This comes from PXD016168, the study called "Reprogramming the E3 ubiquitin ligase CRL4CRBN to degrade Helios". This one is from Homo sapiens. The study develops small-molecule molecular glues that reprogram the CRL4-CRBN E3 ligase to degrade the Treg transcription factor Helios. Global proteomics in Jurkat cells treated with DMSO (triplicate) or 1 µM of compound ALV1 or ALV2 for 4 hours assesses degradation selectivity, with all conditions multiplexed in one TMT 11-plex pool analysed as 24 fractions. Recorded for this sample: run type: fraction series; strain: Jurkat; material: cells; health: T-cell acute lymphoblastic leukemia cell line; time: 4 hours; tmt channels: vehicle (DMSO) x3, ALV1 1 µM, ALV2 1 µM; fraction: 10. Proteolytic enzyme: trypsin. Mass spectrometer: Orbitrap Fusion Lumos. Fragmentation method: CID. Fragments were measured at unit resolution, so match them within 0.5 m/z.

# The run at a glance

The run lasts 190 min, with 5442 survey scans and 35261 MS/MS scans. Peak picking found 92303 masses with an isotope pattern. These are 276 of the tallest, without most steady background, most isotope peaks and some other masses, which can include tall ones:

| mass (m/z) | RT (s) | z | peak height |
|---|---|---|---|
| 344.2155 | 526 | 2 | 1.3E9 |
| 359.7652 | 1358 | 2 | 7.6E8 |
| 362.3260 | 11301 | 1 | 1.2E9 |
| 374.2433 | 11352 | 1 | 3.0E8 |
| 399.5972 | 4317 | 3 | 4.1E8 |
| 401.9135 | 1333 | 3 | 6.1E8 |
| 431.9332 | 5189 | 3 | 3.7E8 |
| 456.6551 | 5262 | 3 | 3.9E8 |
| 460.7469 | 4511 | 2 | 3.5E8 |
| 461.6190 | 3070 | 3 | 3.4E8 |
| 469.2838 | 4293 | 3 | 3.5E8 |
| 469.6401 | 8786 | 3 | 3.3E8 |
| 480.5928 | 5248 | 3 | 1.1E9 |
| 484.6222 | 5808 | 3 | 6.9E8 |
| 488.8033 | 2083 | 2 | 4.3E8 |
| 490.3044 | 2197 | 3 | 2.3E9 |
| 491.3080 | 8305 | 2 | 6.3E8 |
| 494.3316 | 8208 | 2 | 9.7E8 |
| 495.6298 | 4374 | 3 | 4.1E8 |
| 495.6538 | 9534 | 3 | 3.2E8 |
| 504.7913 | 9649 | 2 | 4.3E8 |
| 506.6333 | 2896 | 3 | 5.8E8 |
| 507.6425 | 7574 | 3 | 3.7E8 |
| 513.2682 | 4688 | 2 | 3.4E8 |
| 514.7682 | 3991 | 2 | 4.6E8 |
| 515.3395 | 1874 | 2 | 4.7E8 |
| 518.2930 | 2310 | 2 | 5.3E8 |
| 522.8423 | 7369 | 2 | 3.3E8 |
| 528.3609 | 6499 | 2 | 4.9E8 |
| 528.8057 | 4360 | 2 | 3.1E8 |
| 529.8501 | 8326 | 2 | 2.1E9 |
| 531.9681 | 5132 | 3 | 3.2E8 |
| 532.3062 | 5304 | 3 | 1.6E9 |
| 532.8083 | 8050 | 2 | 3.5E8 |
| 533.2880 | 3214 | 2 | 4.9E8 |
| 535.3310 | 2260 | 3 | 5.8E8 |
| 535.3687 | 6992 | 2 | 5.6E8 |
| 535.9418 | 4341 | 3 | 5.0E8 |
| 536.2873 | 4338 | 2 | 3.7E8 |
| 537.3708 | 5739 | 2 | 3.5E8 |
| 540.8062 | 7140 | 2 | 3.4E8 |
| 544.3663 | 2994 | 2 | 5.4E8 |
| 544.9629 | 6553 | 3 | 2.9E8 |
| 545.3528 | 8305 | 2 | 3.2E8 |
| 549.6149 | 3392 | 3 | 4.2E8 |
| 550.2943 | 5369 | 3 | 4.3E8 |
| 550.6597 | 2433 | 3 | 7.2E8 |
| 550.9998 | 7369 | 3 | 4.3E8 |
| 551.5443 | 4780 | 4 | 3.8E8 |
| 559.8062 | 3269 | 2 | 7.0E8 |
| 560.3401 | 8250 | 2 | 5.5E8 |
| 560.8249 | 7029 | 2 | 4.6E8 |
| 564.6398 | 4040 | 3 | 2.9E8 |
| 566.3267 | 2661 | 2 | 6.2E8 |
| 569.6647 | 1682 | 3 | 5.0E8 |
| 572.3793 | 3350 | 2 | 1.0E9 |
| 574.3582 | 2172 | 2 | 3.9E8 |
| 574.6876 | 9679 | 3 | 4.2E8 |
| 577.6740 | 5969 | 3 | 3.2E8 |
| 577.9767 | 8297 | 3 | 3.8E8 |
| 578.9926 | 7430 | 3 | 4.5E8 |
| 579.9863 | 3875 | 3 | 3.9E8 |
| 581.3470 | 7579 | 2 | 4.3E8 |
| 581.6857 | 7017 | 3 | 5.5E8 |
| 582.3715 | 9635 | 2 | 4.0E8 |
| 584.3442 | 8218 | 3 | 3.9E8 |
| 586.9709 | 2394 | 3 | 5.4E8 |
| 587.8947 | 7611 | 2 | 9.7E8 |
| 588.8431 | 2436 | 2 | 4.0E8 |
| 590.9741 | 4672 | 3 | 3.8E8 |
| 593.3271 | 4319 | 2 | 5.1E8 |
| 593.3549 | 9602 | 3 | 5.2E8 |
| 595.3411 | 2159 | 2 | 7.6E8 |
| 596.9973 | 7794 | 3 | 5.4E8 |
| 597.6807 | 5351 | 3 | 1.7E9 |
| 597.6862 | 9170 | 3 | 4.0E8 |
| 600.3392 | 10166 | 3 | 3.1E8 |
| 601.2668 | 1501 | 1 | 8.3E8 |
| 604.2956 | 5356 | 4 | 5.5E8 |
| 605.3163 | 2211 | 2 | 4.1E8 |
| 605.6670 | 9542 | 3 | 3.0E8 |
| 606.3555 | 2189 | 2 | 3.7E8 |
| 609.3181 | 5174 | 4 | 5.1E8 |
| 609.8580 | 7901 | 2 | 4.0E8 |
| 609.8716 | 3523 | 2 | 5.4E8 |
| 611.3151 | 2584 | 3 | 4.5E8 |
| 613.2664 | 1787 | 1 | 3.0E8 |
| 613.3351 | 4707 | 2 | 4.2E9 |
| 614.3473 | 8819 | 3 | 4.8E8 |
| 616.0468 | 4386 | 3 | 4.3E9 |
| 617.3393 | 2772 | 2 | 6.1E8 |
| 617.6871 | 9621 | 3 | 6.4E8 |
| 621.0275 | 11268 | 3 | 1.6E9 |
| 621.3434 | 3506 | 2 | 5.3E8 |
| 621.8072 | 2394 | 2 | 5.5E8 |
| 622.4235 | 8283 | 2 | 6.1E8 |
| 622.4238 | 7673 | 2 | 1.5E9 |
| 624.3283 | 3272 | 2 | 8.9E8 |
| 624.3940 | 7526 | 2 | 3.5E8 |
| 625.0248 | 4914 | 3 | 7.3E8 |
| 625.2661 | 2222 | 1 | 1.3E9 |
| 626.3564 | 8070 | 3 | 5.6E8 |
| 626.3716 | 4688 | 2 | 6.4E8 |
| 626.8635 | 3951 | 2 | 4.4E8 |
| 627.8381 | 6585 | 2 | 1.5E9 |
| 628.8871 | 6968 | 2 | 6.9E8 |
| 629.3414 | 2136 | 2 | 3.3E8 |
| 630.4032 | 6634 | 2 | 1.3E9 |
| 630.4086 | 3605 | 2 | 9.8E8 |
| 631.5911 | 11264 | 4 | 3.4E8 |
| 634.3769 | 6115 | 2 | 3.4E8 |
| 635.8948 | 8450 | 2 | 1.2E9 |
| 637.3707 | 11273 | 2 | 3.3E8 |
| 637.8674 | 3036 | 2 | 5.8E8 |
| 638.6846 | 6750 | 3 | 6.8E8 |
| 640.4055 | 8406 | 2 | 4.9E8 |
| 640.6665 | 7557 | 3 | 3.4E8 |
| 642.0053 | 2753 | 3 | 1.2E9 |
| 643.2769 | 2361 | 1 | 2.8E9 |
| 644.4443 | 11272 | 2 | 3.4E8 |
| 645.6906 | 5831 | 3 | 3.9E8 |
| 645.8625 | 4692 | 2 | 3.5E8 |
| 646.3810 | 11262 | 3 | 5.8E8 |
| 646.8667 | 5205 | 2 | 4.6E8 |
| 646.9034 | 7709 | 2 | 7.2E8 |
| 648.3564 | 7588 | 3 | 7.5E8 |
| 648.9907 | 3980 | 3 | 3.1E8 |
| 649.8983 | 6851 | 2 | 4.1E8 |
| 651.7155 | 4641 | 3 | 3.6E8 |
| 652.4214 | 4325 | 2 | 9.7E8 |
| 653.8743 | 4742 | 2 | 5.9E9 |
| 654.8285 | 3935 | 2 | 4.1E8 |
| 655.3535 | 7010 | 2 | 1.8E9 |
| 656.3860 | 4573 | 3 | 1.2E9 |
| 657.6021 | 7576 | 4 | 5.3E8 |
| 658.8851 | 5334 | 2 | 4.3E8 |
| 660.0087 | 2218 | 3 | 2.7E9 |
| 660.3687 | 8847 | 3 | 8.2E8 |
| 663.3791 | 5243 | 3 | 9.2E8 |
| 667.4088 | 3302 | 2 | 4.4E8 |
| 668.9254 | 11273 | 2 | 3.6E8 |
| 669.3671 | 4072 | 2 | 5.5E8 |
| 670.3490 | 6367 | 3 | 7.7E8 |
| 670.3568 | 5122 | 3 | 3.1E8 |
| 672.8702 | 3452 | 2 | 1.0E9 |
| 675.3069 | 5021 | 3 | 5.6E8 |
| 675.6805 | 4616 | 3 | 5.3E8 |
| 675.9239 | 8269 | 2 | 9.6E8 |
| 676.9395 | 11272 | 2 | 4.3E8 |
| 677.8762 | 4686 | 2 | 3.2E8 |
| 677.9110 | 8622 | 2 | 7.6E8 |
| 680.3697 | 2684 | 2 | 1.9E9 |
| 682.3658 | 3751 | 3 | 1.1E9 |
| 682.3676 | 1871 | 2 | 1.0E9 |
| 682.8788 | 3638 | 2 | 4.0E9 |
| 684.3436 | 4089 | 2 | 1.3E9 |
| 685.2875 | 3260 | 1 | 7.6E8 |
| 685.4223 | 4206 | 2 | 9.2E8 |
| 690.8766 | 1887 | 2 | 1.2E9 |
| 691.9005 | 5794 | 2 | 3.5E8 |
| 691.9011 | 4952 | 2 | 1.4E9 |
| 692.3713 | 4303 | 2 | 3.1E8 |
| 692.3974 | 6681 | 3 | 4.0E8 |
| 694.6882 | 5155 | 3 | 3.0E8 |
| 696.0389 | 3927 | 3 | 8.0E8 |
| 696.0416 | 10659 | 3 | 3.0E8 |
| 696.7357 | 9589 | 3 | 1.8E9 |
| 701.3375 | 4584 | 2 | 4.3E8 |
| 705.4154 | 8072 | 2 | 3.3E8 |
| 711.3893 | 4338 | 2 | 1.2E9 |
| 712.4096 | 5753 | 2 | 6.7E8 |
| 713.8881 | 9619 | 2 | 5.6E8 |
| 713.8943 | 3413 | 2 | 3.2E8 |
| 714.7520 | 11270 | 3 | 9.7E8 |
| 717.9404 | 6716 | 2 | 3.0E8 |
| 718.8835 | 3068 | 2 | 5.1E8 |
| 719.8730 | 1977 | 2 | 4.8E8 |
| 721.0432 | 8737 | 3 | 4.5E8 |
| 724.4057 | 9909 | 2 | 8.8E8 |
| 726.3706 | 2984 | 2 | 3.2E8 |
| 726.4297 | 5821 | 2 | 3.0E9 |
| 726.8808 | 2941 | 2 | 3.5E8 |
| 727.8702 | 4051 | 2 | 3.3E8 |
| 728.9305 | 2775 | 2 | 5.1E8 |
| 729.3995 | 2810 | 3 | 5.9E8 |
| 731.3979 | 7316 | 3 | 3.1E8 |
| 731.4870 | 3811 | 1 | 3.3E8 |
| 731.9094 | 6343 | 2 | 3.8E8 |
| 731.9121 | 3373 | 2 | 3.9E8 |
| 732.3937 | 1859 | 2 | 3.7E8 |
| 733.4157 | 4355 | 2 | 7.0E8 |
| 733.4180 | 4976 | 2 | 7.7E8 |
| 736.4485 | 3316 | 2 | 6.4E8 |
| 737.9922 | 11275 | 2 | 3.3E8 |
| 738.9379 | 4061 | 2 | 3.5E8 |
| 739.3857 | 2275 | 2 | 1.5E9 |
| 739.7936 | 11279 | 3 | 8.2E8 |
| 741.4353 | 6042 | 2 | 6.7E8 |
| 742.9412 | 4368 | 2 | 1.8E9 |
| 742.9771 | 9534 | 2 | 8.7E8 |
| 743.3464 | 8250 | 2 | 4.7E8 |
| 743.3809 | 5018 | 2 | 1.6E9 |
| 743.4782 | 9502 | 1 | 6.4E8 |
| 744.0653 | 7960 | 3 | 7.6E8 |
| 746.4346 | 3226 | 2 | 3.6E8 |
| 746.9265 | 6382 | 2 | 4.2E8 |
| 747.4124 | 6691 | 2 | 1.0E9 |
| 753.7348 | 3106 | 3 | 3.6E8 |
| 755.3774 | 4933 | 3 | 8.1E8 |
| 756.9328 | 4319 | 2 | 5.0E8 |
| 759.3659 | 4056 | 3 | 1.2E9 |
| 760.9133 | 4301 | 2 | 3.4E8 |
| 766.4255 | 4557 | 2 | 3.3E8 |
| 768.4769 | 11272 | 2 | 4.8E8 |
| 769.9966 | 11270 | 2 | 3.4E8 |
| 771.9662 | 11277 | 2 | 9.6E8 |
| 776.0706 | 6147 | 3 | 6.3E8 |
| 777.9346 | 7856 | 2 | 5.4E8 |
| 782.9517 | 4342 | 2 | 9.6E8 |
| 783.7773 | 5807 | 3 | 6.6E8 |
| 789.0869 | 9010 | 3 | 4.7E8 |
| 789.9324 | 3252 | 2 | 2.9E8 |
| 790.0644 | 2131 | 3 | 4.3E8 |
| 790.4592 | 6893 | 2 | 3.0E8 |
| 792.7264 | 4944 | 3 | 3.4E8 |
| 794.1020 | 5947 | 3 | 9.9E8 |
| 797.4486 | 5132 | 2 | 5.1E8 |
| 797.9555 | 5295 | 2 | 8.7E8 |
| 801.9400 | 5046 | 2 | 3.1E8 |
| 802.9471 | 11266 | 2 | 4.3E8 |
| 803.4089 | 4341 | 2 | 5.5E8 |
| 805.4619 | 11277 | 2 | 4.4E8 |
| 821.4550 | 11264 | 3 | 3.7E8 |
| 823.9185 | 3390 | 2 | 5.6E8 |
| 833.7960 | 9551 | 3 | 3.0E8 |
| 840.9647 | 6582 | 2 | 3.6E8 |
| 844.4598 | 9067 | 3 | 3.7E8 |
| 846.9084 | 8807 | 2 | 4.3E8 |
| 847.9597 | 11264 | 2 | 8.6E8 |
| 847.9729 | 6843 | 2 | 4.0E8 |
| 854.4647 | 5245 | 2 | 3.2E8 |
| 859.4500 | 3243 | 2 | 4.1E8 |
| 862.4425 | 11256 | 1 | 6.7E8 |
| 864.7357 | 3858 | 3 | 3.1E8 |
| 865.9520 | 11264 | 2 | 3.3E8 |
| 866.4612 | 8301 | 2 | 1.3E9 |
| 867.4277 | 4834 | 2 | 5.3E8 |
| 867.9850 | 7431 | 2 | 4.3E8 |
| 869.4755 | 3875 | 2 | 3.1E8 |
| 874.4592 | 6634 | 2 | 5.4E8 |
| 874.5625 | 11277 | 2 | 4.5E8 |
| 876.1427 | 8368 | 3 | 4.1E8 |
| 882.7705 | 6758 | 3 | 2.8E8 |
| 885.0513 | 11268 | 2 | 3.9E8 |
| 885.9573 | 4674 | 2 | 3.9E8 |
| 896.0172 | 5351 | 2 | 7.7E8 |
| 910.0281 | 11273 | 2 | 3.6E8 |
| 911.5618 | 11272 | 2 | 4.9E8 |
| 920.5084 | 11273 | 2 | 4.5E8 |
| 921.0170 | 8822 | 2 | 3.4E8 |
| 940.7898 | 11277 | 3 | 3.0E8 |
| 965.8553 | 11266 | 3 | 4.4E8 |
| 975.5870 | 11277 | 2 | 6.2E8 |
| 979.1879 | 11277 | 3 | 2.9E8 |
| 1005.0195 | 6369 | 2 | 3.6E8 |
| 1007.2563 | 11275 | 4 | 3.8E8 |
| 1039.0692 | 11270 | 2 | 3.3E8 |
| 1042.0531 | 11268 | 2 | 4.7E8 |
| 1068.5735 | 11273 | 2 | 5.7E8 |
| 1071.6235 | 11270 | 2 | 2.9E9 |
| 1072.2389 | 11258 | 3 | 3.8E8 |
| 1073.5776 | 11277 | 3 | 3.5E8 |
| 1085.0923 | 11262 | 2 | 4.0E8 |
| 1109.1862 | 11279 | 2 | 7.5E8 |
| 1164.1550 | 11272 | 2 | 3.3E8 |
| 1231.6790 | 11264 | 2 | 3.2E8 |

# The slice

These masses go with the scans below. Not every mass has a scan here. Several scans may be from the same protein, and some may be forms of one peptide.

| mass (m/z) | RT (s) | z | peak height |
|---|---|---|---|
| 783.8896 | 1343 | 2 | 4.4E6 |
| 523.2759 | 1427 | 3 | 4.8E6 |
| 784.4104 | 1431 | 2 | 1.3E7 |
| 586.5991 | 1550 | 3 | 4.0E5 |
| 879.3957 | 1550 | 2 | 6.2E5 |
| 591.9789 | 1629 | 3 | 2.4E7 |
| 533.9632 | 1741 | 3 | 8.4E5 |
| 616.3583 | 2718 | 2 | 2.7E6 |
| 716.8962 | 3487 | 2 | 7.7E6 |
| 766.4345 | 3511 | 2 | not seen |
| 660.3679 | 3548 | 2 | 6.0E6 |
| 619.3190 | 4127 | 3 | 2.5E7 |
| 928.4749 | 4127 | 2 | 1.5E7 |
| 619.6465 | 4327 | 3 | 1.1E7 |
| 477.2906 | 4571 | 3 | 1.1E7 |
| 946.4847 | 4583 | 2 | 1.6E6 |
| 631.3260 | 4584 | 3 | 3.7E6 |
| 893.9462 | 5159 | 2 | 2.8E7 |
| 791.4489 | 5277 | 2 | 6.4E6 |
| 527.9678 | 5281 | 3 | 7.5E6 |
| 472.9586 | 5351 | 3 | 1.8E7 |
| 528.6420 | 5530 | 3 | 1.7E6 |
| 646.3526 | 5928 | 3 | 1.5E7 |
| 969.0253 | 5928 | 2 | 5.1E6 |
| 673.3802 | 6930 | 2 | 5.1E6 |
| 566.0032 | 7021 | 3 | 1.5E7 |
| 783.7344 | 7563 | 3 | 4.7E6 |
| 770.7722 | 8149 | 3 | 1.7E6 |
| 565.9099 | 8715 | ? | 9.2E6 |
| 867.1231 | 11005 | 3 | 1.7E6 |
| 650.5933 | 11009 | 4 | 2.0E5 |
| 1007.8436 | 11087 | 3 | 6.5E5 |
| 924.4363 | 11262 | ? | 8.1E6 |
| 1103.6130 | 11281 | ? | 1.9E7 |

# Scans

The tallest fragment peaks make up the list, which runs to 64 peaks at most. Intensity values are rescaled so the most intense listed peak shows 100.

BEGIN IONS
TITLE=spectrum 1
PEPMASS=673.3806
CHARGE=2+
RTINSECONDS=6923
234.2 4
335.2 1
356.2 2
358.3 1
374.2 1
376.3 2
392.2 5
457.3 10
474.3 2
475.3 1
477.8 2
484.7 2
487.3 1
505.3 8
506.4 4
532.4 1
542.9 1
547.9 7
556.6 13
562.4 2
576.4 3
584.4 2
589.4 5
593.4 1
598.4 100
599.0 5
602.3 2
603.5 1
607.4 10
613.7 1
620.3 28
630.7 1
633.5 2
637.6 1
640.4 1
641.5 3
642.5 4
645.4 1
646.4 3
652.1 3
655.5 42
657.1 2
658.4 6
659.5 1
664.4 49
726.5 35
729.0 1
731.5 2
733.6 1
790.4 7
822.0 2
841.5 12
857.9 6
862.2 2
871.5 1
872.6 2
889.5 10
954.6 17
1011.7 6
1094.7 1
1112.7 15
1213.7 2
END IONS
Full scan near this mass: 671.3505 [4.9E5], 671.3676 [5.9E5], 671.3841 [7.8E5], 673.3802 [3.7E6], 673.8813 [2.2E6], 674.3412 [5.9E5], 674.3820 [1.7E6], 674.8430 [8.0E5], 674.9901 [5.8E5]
Labelled peaks:
664.4 p-18(2+)
726.5 b6
620.3 y6
954.6 b8
1112.7 b10
556.6 b4
841.5 b7
889.5 y9
457.3 b3
505.3 y5
790.4 y8
1011.7 b9
392.2 y4
234.2 y2
872.6 y9-17
602.3 y6-18
335.2 y3
ID: (tmt)-GAVVGIDLGTTN
ID confidence: 0.99
Protein: Stress-70 protein, mitochondrial (HSPA9, P38646)

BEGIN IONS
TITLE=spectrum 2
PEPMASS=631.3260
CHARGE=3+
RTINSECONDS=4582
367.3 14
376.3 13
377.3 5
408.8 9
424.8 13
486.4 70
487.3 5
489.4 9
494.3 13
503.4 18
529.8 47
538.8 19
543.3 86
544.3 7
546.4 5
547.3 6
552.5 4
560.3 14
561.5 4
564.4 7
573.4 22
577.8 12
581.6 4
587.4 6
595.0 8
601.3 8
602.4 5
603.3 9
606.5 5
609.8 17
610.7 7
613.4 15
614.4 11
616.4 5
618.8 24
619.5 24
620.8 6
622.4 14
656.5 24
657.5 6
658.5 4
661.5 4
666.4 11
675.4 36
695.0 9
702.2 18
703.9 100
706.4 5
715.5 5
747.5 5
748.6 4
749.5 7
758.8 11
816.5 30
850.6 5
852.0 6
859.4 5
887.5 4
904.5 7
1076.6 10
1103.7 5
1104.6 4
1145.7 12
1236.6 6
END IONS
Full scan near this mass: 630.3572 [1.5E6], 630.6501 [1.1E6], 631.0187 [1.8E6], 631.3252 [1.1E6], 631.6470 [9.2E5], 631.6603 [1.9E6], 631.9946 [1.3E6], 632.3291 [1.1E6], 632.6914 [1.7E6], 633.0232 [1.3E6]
Labelled peaks:
703.9 b11(2+)
543.3 y5
486.4 y4
529.8 b8-18(2+)
675.4 b10(2+)
816.5 y7
618.8 b9(2+)
656.5 y6
573.4 a3
538.8 b8(2+)
503.4 b7(2+)
609.8 b9-18(2+)
494.3 b7-18(2+)
666.4 b10-18(2+)
1076.6 b8
695.0 b11-18(2+)
408.8 y7(2+)
601.3 b3
544.3 y5+i
904.5 b6
1236.6 b9
657.5 y6+i
1103.7 y10
850.6 b14-18(2+)
487.3 y4+i
1104.6 y10+i
887.5 y8
552.5 y10(2+)
ID: (tmt)-EIESTDTAC(cam)IGPTLR
ID confidence: 0.99
Protein: Exocyst complex component 6B (EXOC6B, Q9Y2D4)

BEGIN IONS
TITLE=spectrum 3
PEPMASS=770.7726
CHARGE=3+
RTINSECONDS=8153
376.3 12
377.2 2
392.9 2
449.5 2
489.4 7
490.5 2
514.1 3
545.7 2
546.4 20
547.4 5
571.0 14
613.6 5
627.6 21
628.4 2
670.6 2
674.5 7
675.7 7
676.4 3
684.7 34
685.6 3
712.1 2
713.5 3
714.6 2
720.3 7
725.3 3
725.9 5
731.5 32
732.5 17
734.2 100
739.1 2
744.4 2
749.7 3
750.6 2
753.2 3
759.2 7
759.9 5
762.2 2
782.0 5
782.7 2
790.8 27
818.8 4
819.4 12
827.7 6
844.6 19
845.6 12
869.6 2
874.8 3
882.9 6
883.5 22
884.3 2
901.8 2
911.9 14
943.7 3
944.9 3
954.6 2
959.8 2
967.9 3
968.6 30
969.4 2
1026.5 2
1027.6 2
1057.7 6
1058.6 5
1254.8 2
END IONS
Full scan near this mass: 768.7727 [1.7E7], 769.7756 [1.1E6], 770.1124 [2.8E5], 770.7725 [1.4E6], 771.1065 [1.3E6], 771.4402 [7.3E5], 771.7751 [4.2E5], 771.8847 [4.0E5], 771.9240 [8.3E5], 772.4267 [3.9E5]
Labelled peaks:
734.2 b11(2+)
684.7 b10(2+)
731.5 y5
790.8 b12(2+) or y13-18(2+)
627.6 b9(2+)
546.4 y3
844.6 y6
732.5 y5+i
911.9 b15(2+)
571.0 b8(2+)
376.3 y1
845.6 y6+i
489.4 y2
674.5 y4
1057.7 y8
547.4 y3+i
943.7 y7
490.5 y2+i
377.2 y1+i
1026.5 b7
ID: (tmt)-MTHNALENINVIGQGLK(tmt)
ID confidence: 0.99
Protein: Transmembrane and coiled-coil domains protein 1 (TMCC1, O94876)

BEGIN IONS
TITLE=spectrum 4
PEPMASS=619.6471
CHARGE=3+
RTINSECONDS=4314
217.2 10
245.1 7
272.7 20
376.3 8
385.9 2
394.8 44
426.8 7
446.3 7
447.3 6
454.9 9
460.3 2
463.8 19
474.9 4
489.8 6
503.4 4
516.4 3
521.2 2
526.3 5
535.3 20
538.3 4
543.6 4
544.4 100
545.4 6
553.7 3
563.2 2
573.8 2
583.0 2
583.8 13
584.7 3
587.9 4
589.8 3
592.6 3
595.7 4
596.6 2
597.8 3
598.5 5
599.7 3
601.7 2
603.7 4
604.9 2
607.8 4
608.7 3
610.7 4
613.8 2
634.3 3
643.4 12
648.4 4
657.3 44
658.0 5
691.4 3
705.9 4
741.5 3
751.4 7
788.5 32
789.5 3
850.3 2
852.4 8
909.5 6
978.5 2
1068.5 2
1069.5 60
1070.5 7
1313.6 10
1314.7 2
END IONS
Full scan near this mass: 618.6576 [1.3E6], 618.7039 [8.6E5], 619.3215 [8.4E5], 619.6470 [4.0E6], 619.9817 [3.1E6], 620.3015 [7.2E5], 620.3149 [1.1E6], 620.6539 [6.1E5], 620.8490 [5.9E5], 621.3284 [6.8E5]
Labelled peaks:
544.4 y3
1069.5 b8
394.8 y5(2+)
657.3 b10(2+)
788.5 y5
535.3 b8(2+)
272.7 y3(2+)
583.8 b9(2+)
1313.6 b10
376.3 y1
852.4 b6
751.4 b5
1070.5 b8+i
426.8 b6(2+)
909.5 b7
545.4 y3+i
474.9 y6(2+)
648.4 b10-18(2+)
705.9 b11(2+)
691.4 y4
789.5 y5+i
1314.7 b10+i
ID: (tmt)-EN(deam)GGYTGC(cam)PFPAK(tmt)
ID confidence: 0.95
Protein: Helicase MOV-10 (MOV10, Q9HCE1)

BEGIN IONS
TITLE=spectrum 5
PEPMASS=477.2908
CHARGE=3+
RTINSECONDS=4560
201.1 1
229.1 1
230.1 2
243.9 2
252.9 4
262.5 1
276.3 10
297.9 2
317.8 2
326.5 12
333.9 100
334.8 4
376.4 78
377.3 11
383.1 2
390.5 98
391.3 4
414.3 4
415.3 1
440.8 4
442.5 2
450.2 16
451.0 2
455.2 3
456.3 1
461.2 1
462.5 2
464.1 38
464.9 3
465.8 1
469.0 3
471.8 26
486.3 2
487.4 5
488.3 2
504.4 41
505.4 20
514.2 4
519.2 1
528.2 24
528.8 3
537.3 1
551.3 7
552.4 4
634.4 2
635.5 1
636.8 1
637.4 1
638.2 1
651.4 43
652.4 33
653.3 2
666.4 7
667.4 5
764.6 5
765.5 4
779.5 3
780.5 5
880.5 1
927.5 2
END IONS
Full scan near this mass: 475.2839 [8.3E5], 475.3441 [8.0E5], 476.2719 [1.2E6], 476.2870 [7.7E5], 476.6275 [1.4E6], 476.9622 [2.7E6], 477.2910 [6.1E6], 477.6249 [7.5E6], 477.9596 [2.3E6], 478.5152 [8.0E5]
Labelled peaks:
333.9 b4(2+)
390.5 b5(2+)
376.4 y1
651.4 y3
504.4 y2
464.1 b6(2+)
528.2 b7(2+)
326.5 y3(2+)
377.3 y1+i
276.3 b3(2+)
551.3 b3
666.4 b4
487.4 y2-17
764.6 y4
414.3 b2
779.5 b5
634.4 y3-17
635.5 y3-17+i
415.3 b2+i
ID: (tmt)-AIHDIFQK(tmt)
ID confidence: 0.99
Protein: Centromere-associated protein E (CENPE, Q02224)

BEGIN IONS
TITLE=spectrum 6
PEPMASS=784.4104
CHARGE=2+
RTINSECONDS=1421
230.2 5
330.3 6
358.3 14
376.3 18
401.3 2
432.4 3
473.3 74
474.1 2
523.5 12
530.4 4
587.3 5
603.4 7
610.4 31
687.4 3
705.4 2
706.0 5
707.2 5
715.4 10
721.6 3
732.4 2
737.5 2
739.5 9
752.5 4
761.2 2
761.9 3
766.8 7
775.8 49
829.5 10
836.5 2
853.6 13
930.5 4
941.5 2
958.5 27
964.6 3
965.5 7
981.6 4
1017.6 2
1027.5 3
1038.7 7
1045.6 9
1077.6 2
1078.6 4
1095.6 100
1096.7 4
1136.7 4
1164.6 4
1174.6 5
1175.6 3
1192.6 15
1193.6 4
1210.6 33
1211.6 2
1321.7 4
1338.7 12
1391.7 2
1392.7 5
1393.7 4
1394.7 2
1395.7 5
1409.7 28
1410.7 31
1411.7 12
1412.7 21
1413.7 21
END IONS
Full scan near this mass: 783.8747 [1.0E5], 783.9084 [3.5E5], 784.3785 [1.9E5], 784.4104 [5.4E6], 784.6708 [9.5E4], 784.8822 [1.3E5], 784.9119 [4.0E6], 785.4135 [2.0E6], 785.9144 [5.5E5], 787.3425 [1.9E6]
Labelled peaks:
1095.6 y8
473.3 b2
775.8 p-18(2+)
1210.6 y9
610.4 y3
958.5 b7
376.3 y1
1192.6 b9
358.3 b1
853.6 y5
523.5 y2
829.5 b6
715.4 b5
739.5 y4
1045.6 b8
1038.7 y7
330.3 a1
1174.6 b9-18
587.3 b4
530.4 b3
981.6 y6
930.5 a7
1096.7 y8+i
1078.6 y8-17
1164.6 a9
721.6 y4-18
687.4 a5
1027.5 b8-18
964.6 y6-17
1077.6 y8-18
941.5 b7-17
836.5 y5-17
1211.6 y9+i
1017.6 a8
474.1 b2+i
ID: (tmt)-QDGGQNESFK(tmt)
ID confidence: 0.99
Protein: Probable ATP-dependent RNA helicase DDX46 (DDX46, Q7L014)

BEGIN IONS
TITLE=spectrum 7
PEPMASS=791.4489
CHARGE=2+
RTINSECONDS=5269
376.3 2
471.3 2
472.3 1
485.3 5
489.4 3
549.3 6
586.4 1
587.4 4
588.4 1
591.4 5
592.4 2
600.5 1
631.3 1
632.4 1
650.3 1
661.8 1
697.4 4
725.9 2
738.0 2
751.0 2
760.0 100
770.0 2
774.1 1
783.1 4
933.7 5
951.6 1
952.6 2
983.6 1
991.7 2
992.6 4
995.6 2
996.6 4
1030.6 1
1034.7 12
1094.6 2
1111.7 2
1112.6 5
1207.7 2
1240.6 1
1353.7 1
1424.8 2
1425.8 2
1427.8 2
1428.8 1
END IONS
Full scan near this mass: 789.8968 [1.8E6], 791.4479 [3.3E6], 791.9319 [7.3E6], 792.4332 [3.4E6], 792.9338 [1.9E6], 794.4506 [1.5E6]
Labelled peaks:
591.4 y3
1111.7 y7
471.3 b2
592.4 y3+i
ID: (tmt)-LQEYIDSQK(tmt)
ID confidence: 0.90
Protein: Centromere-associated protein E (CENPE, Q02224)

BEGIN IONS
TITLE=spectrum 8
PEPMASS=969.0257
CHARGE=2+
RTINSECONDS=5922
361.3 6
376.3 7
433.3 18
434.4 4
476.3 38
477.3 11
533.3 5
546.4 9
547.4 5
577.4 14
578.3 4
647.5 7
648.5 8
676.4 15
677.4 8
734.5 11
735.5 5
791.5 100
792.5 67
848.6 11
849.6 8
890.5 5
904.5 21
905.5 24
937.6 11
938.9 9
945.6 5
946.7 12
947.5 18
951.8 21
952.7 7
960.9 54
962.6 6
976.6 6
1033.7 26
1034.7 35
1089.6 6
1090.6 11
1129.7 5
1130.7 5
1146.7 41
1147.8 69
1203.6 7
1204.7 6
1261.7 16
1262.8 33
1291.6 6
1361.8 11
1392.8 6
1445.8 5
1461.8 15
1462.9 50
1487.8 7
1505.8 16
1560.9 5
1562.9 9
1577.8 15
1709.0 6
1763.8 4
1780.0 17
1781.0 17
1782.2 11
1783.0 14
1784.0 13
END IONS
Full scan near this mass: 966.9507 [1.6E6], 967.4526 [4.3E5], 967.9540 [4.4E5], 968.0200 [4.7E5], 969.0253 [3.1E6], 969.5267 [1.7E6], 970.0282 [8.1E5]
Labelled peaks:
791.5 b5
960.9 p-17(2+)
1146.7 y9
476.3 b2
1033.7 y8
904.5 b6
947.5 a7
433.3 y2
1261.7 y10
676.4 b4
1461.8 y12
577.4 b3
848.6 y6
477.3 b2+i
734.5 y5
546.4 y3
648.5 a4
677.4 b4+i
647.5 y4
376.3 y1
1203.6 b9
1487.8 b12-17
962.6 y7
1204.7 b9+i
361.3 b1
1089.6 b8
735.5 y5+i
945.6 y7-17
1129.7 y9-17
578.3 b3+i
434.4 y2+i
ID: (tmt)-MDTVDIANNSTLGK(tmt)
ID confidence: 0.99
Protein: Nuclear body protein SP140-like protein (SP140L, Q9H930) (or a close relative)

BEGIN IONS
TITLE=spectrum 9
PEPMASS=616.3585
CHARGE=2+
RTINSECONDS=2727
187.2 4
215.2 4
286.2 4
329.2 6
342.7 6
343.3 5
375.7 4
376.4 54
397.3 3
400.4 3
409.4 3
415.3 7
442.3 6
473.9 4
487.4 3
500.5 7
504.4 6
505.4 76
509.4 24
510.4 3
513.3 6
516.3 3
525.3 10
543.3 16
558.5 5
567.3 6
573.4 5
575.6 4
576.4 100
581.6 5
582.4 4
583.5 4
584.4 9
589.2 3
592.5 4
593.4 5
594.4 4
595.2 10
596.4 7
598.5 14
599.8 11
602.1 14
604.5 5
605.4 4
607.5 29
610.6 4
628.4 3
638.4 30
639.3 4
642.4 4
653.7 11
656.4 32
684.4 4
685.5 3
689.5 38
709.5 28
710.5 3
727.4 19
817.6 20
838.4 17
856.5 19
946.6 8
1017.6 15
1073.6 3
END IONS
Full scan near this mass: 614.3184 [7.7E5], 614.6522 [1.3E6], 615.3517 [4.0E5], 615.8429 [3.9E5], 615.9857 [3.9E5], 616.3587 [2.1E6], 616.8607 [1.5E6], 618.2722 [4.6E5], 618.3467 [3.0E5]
Labelled peaks:
576.4 y3
505.4 y2
376.4 y1
689.5 y4
656.4 b6
638.4 b6-18
607.5 p-18(2+)
709.5 b7-18
509.4 y7(2+)
817.6 y5
727.4 b7
856.5 b8
838.4 b8-18
543.3 b5
1017.6 y7
525.3 b5-18
946.6 y6
415.3 b4
558.5 y3-18
473.9 y6(2+)
286.2 b3
215.2 b2
187.2 a2
487.4 y2-18
397.3 b4-18
628.4 a6
409.4 y5(2+)
ID: TIAEQLAEK(tmt)
ID confidence: 0.99
Protein: Probable ATP-dependent RNA helicase DDX46 (DDX46, Q7L014)

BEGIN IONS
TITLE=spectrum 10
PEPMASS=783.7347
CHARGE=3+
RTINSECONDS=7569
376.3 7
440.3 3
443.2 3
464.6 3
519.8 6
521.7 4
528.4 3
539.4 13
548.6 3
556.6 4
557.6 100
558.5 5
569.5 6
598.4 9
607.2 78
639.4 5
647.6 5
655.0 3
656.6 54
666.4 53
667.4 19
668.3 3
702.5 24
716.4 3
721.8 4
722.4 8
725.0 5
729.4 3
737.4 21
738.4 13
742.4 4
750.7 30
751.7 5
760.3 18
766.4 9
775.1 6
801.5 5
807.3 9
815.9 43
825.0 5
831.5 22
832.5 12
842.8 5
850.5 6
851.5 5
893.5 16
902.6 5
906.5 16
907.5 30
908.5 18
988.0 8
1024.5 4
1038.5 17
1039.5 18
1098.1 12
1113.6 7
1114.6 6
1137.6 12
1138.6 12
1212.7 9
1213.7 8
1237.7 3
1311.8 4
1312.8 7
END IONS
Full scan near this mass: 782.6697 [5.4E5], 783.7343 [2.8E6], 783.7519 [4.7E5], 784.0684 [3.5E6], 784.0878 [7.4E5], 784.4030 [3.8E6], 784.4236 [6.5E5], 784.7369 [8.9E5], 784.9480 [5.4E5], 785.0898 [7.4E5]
Labelled peaks:
557.6 b9(2+)
607.2 b10(2+)
656.6 b11(2+)
666.4 y5
907.5 y8
750.7 b13(2+)
702.5 y13-18(2+)
831.5 b6
737.4 y6
667.4 y5+i
908.5 y8+i
760.3 y14(2+)
1038.5 y9
738.4 y6+i
832.5 b6+i
1137.6 y10
1212.7 b10
807.3 b14(2+)
1213.7 b10+i
1113.6 b9
850.5 y7
1114.6 b9+i
519.8 y9(2+)
569.5 y10(2+)
1311.8 b11
716.4 b5
440.3 y3
528.4 b3
ID: (tmt)-GIQTSDPNAVVMGLAPEHFH
ID confidence: 0.99
Protein: Haloacid dehalogenase-like hydrolase domain-containing protein 2 (HDHD2, Q9H0R4)

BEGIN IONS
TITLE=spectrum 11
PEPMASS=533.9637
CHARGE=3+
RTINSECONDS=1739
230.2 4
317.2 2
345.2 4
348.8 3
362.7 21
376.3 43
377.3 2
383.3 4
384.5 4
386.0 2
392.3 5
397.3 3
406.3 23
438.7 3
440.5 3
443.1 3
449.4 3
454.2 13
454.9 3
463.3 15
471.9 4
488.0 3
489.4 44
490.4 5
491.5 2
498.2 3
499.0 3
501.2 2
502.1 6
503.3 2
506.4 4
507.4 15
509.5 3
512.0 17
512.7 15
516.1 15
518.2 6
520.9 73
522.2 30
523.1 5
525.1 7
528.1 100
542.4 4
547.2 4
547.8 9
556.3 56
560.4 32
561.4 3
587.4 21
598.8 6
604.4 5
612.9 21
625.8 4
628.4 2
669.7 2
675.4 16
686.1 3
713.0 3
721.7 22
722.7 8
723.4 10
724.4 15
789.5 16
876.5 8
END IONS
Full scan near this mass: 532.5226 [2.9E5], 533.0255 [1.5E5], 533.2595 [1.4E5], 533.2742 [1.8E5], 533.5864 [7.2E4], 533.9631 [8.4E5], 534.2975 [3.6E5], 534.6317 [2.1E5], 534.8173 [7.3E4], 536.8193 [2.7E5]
Labelled peaks:
528.1 p-18(3+)
520.9 b7(2+)
556.3 b8(2+)
489.4 y2
376.3 y1
560.4 y3
406.3 b5(2+)
362.7 b4(2+)
612.9 b9(2+)
587.4 b3
512.0 b7-18(2+)
675.4 y4
789.5 y5
463.3 b6(2+)
507.4 y7(2+)
724.4 b4
454.2 b6-18(2+)
876.5 y6
490.4 y2+i
542.4 y3-18
345.2 b1
561.4 y3+i
628.4 y9(2+)
377.3 y1+i
ID: (tmt)-DLEHSNDALK(tmt)
ID confidence: 0.99
Protein: Centromere-associated protein E (CENPE, Q02224)

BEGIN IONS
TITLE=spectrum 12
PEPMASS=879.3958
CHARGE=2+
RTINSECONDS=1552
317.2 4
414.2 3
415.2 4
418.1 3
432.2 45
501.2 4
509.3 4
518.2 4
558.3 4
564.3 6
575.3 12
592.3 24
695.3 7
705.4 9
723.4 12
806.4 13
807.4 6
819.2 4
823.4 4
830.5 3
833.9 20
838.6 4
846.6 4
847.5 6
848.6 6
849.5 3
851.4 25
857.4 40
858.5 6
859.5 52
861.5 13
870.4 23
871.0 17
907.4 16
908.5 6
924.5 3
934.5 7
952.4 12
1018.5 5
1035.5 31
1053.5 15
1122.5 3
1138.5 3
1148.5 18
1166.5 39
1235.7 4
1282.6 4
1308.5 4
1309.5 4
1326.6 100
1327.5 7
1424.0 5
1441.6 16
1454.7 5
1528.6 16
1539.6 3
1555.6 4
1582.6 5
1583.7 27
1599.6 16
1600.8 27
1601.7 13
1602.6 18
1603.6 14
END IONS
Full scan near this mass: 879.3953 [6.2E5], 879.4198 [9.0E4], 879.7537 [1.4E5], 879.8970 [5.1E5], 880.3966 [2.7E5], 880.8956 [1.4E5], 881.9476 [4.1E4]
Labelled peaks:
1326.6 y10
432.2 y3 or b2
1166.5 y9
1035.5 y8
1583.7 b11
851.4 b5
592.3 y4 or b3
870.4 p-18(2+)
1148.5 b8-18 or y9-18
907.4 y7
1441.6 y11
1053.5 b7
806.4 y6
952.4 b6
575.3 y4-17 or b3-17
723.4 b4
705.4 y5
934.5 b6-18
1327.5 y10+i
695.3 a4
564.3 a3
807.4 y6+i
908.5 y7+i
1454.7 b10
1018.5 y8-17
509.3 y8-18(2+)
317.2 b1
518.2 y8(2+)
823.4 a5
1555.6 a11
924.5 a6
1138.5 a8
ID: (tmt)-SDC(cam)MQTTIC(cam)QER
ID confidence: 0.99
Protein: tRNA-dihydrouridine(20a/20b) synthase [NAD(P)+]-like (DUS4L, O95620)

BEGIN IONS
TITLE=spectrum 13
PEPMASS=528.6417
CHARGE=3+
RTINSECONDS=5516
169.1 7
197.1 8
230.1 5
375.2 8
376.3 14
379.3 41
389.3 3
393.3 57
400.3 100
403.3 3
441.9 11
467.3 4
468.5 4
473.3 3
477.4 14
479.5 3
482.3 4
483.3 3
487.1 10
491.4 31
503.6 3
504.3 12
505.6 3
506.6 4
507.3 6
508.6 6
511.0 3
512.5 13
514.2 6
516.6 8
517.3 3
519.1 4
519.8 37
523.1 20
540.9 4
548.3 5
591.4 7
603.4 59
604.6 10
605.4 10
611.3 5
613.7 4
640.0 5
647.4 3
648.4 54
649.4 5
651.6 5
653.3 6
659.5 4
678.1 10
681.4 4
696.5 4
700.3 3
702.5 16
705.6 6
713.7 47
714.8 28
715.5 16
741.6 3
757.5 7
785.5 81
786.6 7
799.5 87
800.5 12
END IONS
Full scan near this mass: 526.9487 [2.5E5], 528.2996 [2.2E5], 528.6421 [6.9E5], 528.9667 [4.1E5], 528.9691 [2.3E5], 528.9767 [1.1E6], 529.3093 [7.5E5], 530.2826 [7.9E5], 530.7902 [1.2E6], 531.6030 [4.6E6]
Labelled peaks:
400.3 y7(2+)
799.5 y7
785.5 b5
603.4 y5
393.3 b5(2+)
648.4 b4
491.4 b7(2+)
523.1 p-18(3+)
702.5 y6
504.3 y4
800.5 y7+i
441.9 b6(2+)
604.6 y5+i
375.2 y3
786.6 b5+i
591.4 b3
649.4 b4+i
540.9 b8(2+)
ID: (tmt)-ITFGHPVVESLR
ID confidence: 0.99
Protein: Ribulose-phosphate 3-epimerase (RPE, Q96AT9) (or a close relative)

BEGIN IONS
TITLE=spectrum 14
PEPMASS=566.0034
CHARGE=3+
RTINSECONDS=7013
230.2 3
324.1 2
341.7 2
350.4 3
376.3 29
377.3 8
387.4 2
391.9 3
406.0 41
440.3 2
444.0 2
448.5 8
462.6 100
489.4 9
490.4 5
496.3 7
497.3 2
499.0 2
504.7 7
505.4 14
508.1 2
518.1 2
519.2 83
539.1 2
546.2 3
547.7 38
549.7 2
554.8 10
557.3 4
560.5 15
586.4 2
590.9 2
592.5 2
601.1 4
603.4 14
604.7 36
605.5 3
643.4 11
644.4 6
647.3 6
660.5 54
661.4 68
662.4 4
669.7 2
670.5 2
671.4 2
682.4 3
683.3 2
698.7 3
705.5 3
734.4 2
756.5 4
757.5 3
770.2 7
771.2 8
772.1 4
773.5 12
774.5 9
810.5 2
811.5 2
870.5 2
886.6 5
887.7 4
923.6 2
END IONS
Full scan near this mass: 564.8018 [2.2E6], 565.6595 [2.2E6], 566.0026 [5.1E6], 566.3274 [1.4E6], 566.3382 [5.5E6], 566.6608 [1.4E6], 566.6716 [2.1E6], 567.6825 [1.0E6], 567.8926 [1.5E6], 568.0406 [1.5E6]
Labelled peaks:
462.6 b5(2+)
519.2 b6(2+)
660.5 y4
406.0 b4(2+)
547.7 b7(2+)
604.7 b8(2+)
376.3 y1
603.4 y3
773.5 y5
643.4 y4-17
489.4 y2
377.3 y1+i
496.3 b2
644.4 y4-17+i
886.6 y6
756.5 y5-17
682.4 b3
444.0 y6(2+)
586.4 y3-17
810.5 b4
497.3 b2+i
923.6 b5
ID: (tmt)-EHWQLLGNLK(tmt)
ID confidence: 0.99
Protein: Run domain Beclin-1-interacting and cysteine-rich domain-containing protein (RUBCN, Q92622)

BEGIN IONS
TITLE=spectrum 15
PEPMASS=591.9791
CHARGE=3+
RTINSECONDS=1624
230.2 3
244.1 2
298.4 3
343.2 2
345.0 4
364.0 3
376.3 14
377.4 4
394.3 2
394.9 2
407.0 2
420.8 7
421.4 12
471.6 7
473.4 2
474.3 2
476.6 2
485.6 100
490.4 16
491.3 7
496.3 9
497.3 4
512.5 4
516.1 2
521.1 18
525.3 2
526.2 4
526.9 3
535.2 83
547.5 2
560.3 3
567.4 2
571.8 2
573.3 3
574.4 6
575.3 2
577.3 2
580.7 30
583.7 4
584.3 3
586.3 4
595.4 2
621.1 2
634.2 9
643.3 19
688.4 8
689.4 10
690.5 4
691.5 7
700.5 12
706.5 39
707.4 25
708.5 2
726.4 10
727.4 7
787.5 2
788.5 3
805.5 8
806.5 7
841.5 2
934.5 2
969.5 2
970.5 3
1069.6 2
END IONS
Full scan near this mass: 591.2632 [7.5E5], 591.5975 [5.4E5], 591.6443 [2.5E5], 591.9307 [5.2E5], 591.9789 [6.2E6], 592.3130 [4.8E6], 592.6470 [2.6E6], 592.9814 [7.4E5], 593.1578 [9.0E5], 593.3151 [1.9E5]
Labelled peaks:
485.6 b6(2+)
535.2 b7(2+)
706.5 y4
643.3 b9(2+)
490.4 y2
376.3 y1
689.4 y4-17
726.4 b4
496.3 b2
634.2 b9-18(2+) or b9-17(2+)
805.5 y5
688.4 y4-18
491.3 y2+i
420.8 b5(2+)
574.4 y3-17
690.5 y4-17+i
377.4 y1+i
497.3 b2+i
788.5 y5-17
298.4 b3(2+)
573.3 y3-18
575.3 y3-17+i
567.4 a3
595.4 b3
473.4 y2-17
969.5 b6
934.5 y6
ID: (tmt)-EHVMNEVDTNK(tmt)
ID confidence: 0.99
Protein: Nucleobindin-2 (NUCB2, P80303)

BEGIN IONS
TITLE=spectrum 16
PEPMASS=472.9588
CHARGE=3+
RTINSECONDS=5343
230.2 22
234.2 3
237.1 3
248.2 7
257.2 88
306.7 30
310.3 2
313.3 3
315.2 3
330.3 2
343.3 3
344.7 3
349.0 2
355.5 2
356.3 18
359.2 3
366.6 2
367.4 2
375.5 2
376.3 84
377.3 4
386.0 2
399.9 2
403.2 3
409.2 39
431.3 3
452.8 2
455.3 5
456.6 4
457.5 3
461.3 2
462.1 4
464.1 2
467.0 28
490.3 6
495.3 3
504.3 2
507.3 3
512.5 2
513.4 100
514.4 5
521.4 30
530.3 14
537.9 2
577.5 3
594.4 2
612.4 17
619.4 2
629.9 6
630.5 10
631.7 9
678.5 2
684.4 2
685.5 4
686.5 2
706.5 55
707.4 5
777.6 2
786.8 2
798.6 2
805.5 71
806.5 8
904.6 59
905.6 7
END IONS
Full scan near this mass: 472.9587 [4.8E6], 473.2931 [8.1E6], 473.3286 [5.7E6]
Labelled peaks:
513.4 y2
257.2 y2(2+)
376.3 y1
805.5 b5
904.6 b6
706.5 b4
306.7 y3(2+)
521.4 b7(2+)
467.0 p-18(3+)
356.3 y4(2+)
612.4 y3
806.5 b5+i
905.6 b6+i
707.4 b4+i
514.4 y2+i
377.3 y1+i
315.2 a1
577.5 b3
343.3 b1
537.9 y7(2+)
594.4 y3-18
ID: (tmt)-LFSEVVHK(tmt)
ID confidence: 0.99
Protein: Centromere-associated protein E (CENPE, Q02224)

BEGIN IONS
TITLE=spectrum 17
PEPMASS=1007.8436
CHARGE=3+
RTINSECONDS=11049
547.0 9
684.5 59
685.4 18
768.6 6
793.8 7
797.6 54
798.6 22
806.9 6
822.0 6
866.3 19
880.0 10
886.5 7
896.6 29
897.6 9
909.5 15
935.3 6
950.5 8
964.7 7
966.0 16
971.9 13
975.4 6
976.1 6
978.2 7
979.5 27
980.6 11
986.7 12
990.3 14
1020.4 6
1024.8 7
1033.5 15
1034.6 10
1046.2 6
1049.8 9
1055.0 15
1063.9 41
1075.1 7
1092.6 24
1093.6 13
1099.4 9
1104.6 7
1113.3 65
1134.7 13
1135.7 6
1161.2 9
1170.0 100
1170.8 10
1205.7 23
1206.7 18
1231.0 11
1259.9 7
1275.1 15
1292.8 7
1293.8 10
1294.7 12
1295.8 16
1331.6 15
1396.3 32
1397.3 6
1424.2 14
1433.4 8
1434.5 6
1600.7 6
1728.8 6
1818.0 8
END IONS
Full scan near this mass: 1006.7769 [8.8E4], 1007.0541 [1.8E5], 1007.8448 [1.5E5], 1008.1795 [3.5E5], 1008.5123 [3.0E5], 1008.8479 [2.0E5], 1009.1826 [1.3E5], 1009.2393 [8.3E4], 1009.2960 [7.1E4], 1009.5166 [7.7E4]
Labelled peaks:
1170.0 b19(2+)
1113.3 b18(2+)
684.5 y6
797.6 y7
1063.9 b17(2+)
896.6 y8
979.5 b7
1092.6 b8
1205.7 b9
798.6 y7+i
866.3 b6
685.4 y6+i
1206.7 b9+i
1275.1 b21(2+)
1331.6 b22(2+)
1033.5 y9
1424.2 b24(2+)
1134.7 y10
1093.6 b8+i
1294.7 y11
980.6 b7+i
1231.0 y22(2+)
1034.6 y9+i
897.6 y8+i
547.0 b8(2+)
1292.8 b10
793.8 y13(2+)
1135.7 y10+i
822.0 y14(2+)
ID: (tmt)-NSMC(cam)SGLIISSGYQC(cam)THVLPILEGR
ID confidence: 0.99
Protein: Actin-related protein 5 (ACTR5, Q9H9F9)

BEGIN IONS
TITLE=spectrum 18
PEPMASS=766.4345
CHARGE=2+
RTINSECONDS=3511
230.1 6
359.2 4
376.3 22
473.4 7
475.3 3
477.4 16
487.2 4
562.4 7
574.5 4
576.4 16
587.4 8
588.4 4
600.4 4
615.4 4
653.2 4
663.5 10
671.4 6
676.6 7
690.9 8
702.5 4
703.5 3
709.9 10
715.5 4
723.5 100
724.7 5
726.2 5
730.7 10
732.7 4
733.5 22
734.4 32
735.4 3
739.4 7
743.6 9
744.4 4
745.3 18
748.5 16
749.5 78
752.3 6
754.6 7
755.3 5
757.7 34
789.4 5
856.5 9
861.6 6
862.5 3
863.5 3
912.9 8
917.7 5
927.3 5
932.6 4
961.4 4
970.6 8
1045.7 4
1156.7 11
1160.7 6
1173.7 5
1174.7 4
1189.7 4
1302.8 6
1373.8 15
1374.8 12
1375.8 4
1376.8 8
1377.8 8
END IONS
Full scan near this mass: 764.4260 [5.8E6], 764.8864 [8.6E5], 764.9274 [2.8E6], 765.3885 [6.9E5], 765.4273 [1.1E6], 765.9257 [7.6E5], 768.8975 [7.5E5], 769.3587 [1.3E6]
Labelled peaks:
757.7 p-18(2+)
376.3 y1
1156.7 b7
856.5 b5
743.6 b4
587.4 a3
970.6 b6
676.6 y3
562.4 y2
789.4 y4
1173.7 y7
917.7 y5
744.4 b4+i
615.4 b3
1045.7 y6
715.5 a4
1174.7 y7+i
487.2 b2
ID: (tmt)-EQQQLNWK(tmt)
ID confidence: 0.99
Protein: Integrin beta-7 (ITGB7, P26010)

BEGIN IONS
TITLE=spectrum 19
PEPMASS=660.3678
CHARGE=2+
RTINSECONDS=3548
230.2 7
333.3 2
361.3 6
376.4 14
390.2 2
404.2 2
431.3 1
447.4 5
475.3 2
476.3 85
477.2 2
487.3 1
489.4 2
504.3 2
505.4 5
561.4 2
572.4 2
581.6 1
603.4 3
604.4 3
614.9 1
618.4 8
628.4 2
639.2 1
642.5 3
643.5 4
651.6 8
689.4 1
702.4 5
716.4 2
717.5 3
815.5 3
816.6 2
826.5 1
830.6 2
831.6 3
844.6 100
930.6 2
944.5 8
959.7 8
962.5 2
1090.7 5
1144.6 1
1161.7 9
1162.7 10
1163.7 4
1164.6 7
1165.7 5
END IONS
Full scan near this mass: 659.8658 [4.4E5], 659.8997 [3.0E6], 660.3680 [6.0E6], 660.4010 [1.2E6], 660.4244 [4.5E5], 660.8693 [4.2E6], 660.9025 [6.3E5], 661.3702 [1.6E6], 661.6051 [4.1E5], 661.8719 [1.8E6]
Labelled peaks:
844.6 y5
476.3 b2
376.4 y1
944.5 b6
651.6 p-18(2+)
618.4 y3
959.7 y6
361.3 b1
505.4 y2
702.4 b4
815.5 b5
333.3 a1
477.2 b2+i
826.5 y5-18
ID: (tmt)-MDPELEK(tmt)
ID confidence: 0.99
Protein: Cytochrome c oxidase assembly protein COX16 homolog, mitochondrial (COX16, Q9P0S2)

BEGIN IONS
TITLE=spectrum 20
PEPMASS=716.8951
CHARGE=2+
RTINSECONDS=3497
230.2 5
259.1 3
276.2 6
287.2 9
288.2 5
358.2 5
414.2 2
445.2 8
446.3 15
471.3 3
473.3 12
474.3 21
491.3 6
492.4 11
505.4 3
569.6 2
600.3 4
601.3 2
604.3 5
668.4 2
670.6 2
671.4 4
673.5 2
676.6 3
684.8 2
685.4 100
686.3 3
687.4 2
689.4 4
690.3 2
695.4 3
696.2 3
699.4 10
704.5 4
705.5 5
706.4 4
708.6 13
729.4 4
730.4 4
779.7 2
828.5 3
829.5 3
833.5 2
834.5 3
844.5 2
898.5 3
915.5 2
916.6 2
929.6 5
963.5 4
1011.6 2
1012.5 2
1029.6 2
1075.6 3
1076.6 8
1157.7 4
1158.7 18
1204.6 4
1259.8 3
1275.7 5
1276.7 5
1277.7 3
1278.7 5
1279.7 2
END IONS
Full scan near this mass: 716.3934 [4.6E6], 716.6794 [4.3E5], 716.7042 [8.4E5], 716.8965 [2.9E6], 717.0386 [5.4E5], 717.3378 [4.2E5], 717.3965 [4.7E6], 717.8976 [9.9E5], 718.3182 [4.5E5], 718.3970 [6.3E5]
Labelled peaks:
276.2 y2
358.2 b1
704.5 y6
1157.7 b8
600.3 b3
729.4 b4
259.1 y2-17
898.5 b6-17
828.5 b5
471.3 b2
1075.6 y9
1011.6 b7-17
915.5 b6
ID: (tmt)-QLEEVSLETR
ID confidence: 0.90
Protein: Centromere-associated protein E (CENPE, Q02224)

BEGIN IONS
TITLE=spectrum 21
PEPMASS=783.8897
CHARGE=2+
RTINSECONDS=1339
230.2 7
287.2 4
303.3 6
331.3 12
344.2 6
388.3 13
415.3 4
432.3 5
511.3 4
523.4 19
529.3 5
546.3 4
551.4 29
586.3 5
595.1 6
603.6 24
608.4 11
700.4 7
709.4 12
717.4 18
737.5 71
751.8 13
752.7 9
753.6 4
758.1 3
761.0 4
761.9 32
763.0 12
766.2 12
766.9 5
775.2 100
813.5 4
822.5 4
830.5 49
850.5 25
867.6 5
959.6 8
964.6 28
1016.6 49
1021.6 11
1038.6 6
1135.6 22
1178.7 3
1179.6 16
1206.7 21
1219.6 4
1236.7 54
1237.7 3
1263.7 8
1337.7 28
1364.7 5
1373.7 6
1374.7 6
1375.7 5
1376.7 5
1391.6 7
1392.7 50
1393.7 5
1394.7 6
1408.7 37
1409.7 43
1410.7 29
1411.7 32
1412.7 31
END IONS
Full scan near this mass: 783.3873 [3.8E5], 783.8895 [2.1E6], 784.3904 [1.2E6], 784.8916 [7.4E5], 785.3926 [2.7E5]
Labelled peaks:
775.2 p-18(2+)
737.5 b5
1236.7 y12
1392.7 b12
830.5 y8
1016.6 y10
551.4 b3
964.6 b7
850.5 b6
1135.6 b9
1206.7 b10
523.4 a3
717.4 y7
1179.6 y11
388.3 b2
709.4 a5
331.3 b1
1021.6 b8
608.4 b4
959.6 y9
1263.7 b11
700.4 y7-17
303.3 a1
344.2 y3-17
529.3 y5-17
432.3 y4
1364.7 a12
1393.7 b12+i
586.3 y6-17
1219.6 y12-17
822.5 a6
813.5 y8-17
546.3 y5
287.2 y2-17
415.3 y4-17
1237.7 y12+i
1178.7 a10
ID: (tmt)-TGYGELNGNAGER
ID confidence: 0.99
Protein: FMR1-interacting protein NUFIP2 (NUFIP2, Q7Z417)

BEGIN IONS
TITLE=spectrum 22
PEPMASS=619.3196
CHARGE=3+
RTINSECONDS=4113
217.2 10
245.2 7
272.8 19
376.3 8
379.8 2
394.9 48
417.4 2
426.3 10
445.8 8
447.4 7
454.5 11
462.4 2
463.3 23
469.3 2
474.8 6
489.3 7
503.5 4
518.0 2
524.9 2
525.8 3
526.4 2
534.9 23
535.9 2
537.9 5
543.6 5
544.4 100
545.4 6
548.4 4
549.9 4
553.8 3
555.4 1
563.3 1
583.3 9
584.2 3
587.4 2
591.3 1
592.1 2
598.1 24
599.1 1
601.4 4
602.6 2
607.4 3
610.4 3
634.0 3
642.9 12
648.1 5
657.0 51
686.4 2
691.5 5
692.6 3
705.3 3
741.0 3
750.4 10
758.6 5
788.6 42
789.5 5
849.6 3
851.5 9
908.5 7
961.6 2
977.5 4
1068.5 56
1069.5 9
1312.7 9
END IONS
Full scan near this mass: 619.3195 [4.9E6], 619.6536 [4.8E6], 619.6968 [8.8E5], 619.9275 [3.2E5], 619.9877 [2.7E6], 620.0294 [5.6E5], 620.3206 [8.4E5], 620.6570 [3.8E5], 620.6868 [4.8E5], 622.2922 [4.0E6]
Compared with scan 4, this peptide measures about 0.98 Da lighter. The peaks in common include scan 4's b10(2+), y1, y3, y3(2+), y4, y5, y5(2+) and y6(2+).
Labelled peaks:
544.4 y3
1068.5 b8
657.0 b10(2+)
394.9 y5(2+)
788.6 y5
534.9 b8(2+)
272.8 y3(2+)
454.5 b7(2+)
750.4 b5
426.3 b6(2+)
851.5 b6
583.3 b9(2+)
1069.5 b8+i
1312.7 b10
445.8 b7-18(2+)
376.3 y1
447.4 y2
908.5 b7
474.8 y6(2+)
545.4 y3+i
789.5 y5+i
691.5 y4
503.5 y7(2+)
525.8 b8-18(2+)
553.8 y8(2+)
705.3 b11(2+)
587.4 b4
ID: (tmt)-ENGGYTGC(cam)PFPAK(tmt)
ID confidence: 0.99
Protein: Helicase MOV-10 (MOV10, Q9HCE1)

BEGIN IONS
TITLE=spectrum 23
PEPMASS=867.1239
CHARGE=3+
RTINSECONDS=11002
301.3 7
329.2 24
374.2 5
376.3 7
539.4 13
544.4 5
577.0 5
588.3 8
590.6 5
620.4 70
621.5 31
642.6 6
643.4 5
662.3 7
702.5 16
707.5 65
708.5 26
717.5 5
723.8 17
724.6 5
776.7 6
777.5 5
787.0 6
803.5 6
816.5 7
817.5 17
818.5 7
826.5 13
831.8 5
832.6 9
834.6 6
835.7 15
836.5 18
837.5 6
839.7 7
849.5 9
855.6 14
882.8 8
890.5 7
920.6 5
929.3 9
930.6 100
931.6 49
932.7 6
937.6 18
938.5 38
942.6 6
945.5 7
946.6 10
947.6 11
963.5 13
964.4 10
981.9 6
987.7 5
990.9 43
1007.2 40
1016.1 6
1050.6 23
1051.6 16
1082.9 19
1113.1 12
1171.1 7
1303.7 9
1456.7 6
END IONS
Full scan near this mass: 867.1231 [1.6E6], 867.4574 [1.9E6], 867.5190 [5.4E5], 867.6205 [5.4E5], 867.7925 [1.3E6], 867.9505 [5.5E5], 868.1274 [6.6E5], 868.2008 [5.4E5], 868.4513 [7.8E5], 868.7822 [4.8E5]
Labelled peaks:
930.6 b7
620.4 y3
707.5 y4
931.6 b7+i
990.9 b17(2+)
621.5 y3+i
708.5 y4+i
1050.6 y7
836.5 y5
937.6 y6
817.5 b6
1051.6 y7+i
835.7 y13(2+)
826.5 y13-18(2+)
882.8 b15(2+)
301.3 b1
376.3 y1
837.5 y5+i
787.0 y12(2+)
544.4 a4
ID: (tmt)-AASLMNIPSTSSC(cam)LTESPFK(tmt)
ID confidence: 0.99
Protein: a variant or close relative of Nuclear pore complex protein Nup98-Nup96 (NUP98, P52948)

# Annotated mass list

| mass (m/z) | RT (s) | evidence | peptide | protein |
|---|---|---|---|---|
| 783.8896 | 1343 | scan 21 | (tmt)-TGYGELNGNAGER | NUFIP2 |
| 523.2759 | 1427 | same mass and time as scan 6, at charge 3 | (tmt)-QDGGQNESFK(tmt) | DDX46 |
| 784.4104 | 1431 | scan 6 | (tmt)-QDGGQNESFK(tmt) | DDX46 |
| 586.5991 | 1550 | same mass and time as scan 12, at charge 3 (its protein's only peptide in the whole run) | (tmt)-SDC(cam)MQTTIC(cam)QER | DUS4L (rests on one peptide) |
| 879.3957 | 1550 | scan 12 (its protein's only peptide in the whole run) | (tmt)-SDC(cam)MQTTIC(cam)QER | DUS4L (rests on one peptide) |
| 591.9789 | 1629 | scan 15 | (tmt)-EHVMNEVDTNK(tmt) | NUCB2 |
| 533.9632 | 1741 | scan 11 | (tmt)-DLEHSNDALK(tmt) | CENPE |
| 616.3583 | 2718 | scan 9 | TIAEQLAEK(tmt) | DDX46 |
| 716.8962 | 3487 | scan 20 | (tmt)-QLEEVSLETR | CENPE |
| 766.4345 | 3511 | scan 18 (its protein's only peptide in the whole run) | (tmt)-EQQQLNWK(tmt) | ITGB7 (rests on one peptide) |
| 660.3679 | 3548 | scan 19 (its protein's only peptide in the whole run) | (tmt)-MDPELEK(tmt) | COX16 (rests on one peptide) |
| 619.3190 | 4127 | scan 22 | (tmt)-ENGGYTGC(cam)PFPAK(tmt) | MOV10 |
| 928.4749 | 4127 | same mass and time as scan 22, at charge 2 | (tmt)-ENGGYTGC(cam)PFPAK(tmt) | MOV10 |
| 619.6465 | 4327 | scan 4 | (tmt)-EN(deam)GGYTGC(cam)PFPAK(tmt) | MOV10 |
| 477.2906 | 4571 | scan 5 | (tmt)-AIHDIFQK(tmt) | CENPE |
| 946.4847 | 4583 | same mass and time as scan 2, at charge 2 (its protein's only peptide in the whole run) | (tmt)-EIESTDTAC(cam)IGPTLR | EXOC6B (rests on one peptide) |
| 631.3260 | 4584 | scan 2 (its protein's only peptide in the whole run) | (tmt)-EIESTDTAC(cam)IGPTLR | EXOC6B (rests on one peptide) |
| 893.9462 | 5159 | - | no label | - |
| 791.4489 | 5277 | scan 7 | (tmt)-LQEYIDSQK(tmt) | CENPE |
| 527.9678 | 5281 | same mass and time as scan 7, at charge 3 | (tmt)-LQEYIDSQK(tmt) | CENPE |
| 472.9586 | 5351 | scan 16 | (tmt)-LFSEVVHK(tmt) | CENPE |
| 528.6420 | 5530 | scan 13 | (tmt)-ITFGHPVVESLR | RPE (or a close relative) |
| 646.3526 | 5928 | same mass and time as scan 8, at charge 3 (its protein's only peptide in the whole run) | (tmt)-MDTVDIANNSTLGK(tmt) | SP140L (or a close relative) (rests on one peptide) |
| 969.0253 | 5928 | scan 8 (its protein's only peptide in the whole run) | (tmt)-MDTVDIANNSTLGK(tmt) | SP140L (or a close relative) (rests on one peptide) |
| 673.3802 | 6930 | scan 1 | (tmt)-GAVVGIDLGTTN | HSPA9 |
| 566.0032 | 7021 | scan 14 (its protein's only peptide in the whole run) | (tmt)-EHWQLLGNLK(tmt) | RUBCN (rests on one peptide) |
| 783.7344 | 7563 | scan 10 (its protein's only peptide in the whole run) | (tmt)-GIQTSDPNAVVMGLAPEHFH | HDHD2 (rests on one peptide) |
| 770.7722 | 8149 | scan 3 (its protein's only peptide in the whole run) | (tmt)-MTHNALENINVIGQGLK(tmt) | TMCC1 (rests on one peptide) |
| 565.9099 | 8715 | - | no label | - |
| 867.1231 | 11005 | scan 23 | (tmt)-AASLMNIPSTSSC(cam)LTESPFK(tmt) | a variant or close relative of NUP98 |
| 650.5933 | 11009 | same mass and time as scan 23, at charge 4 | (tmt)-AASLMNIPSTSSC(cam)LTESPFK(tmt) | a variant or close relative of NUP98 |
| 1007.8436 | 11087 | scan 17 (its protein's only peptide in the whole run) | (tmt)-NSMC(cam)SGLIISSGYQC(cam)THVLPILEGR | ACTR5 (rests on one peptide) |
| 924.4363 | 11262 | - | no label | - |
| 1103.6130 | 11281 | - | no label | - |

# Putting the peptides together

- Scans 5, 7, 11, 16 and 20: 5 peptides of Centromere-associated protein E (CENPE, Q02224). These scans cover residues 109-116, 358-367, 594-602, 780-787 and 1757-1766 of its 2701 residues.
- Scans 6 and 9: 2 peptides of Probable ATP-dependent RNA helicase DDX46 (DDX46, Q7L014). These scans cover residues 895-903 and 921-930 of its 1031 residues.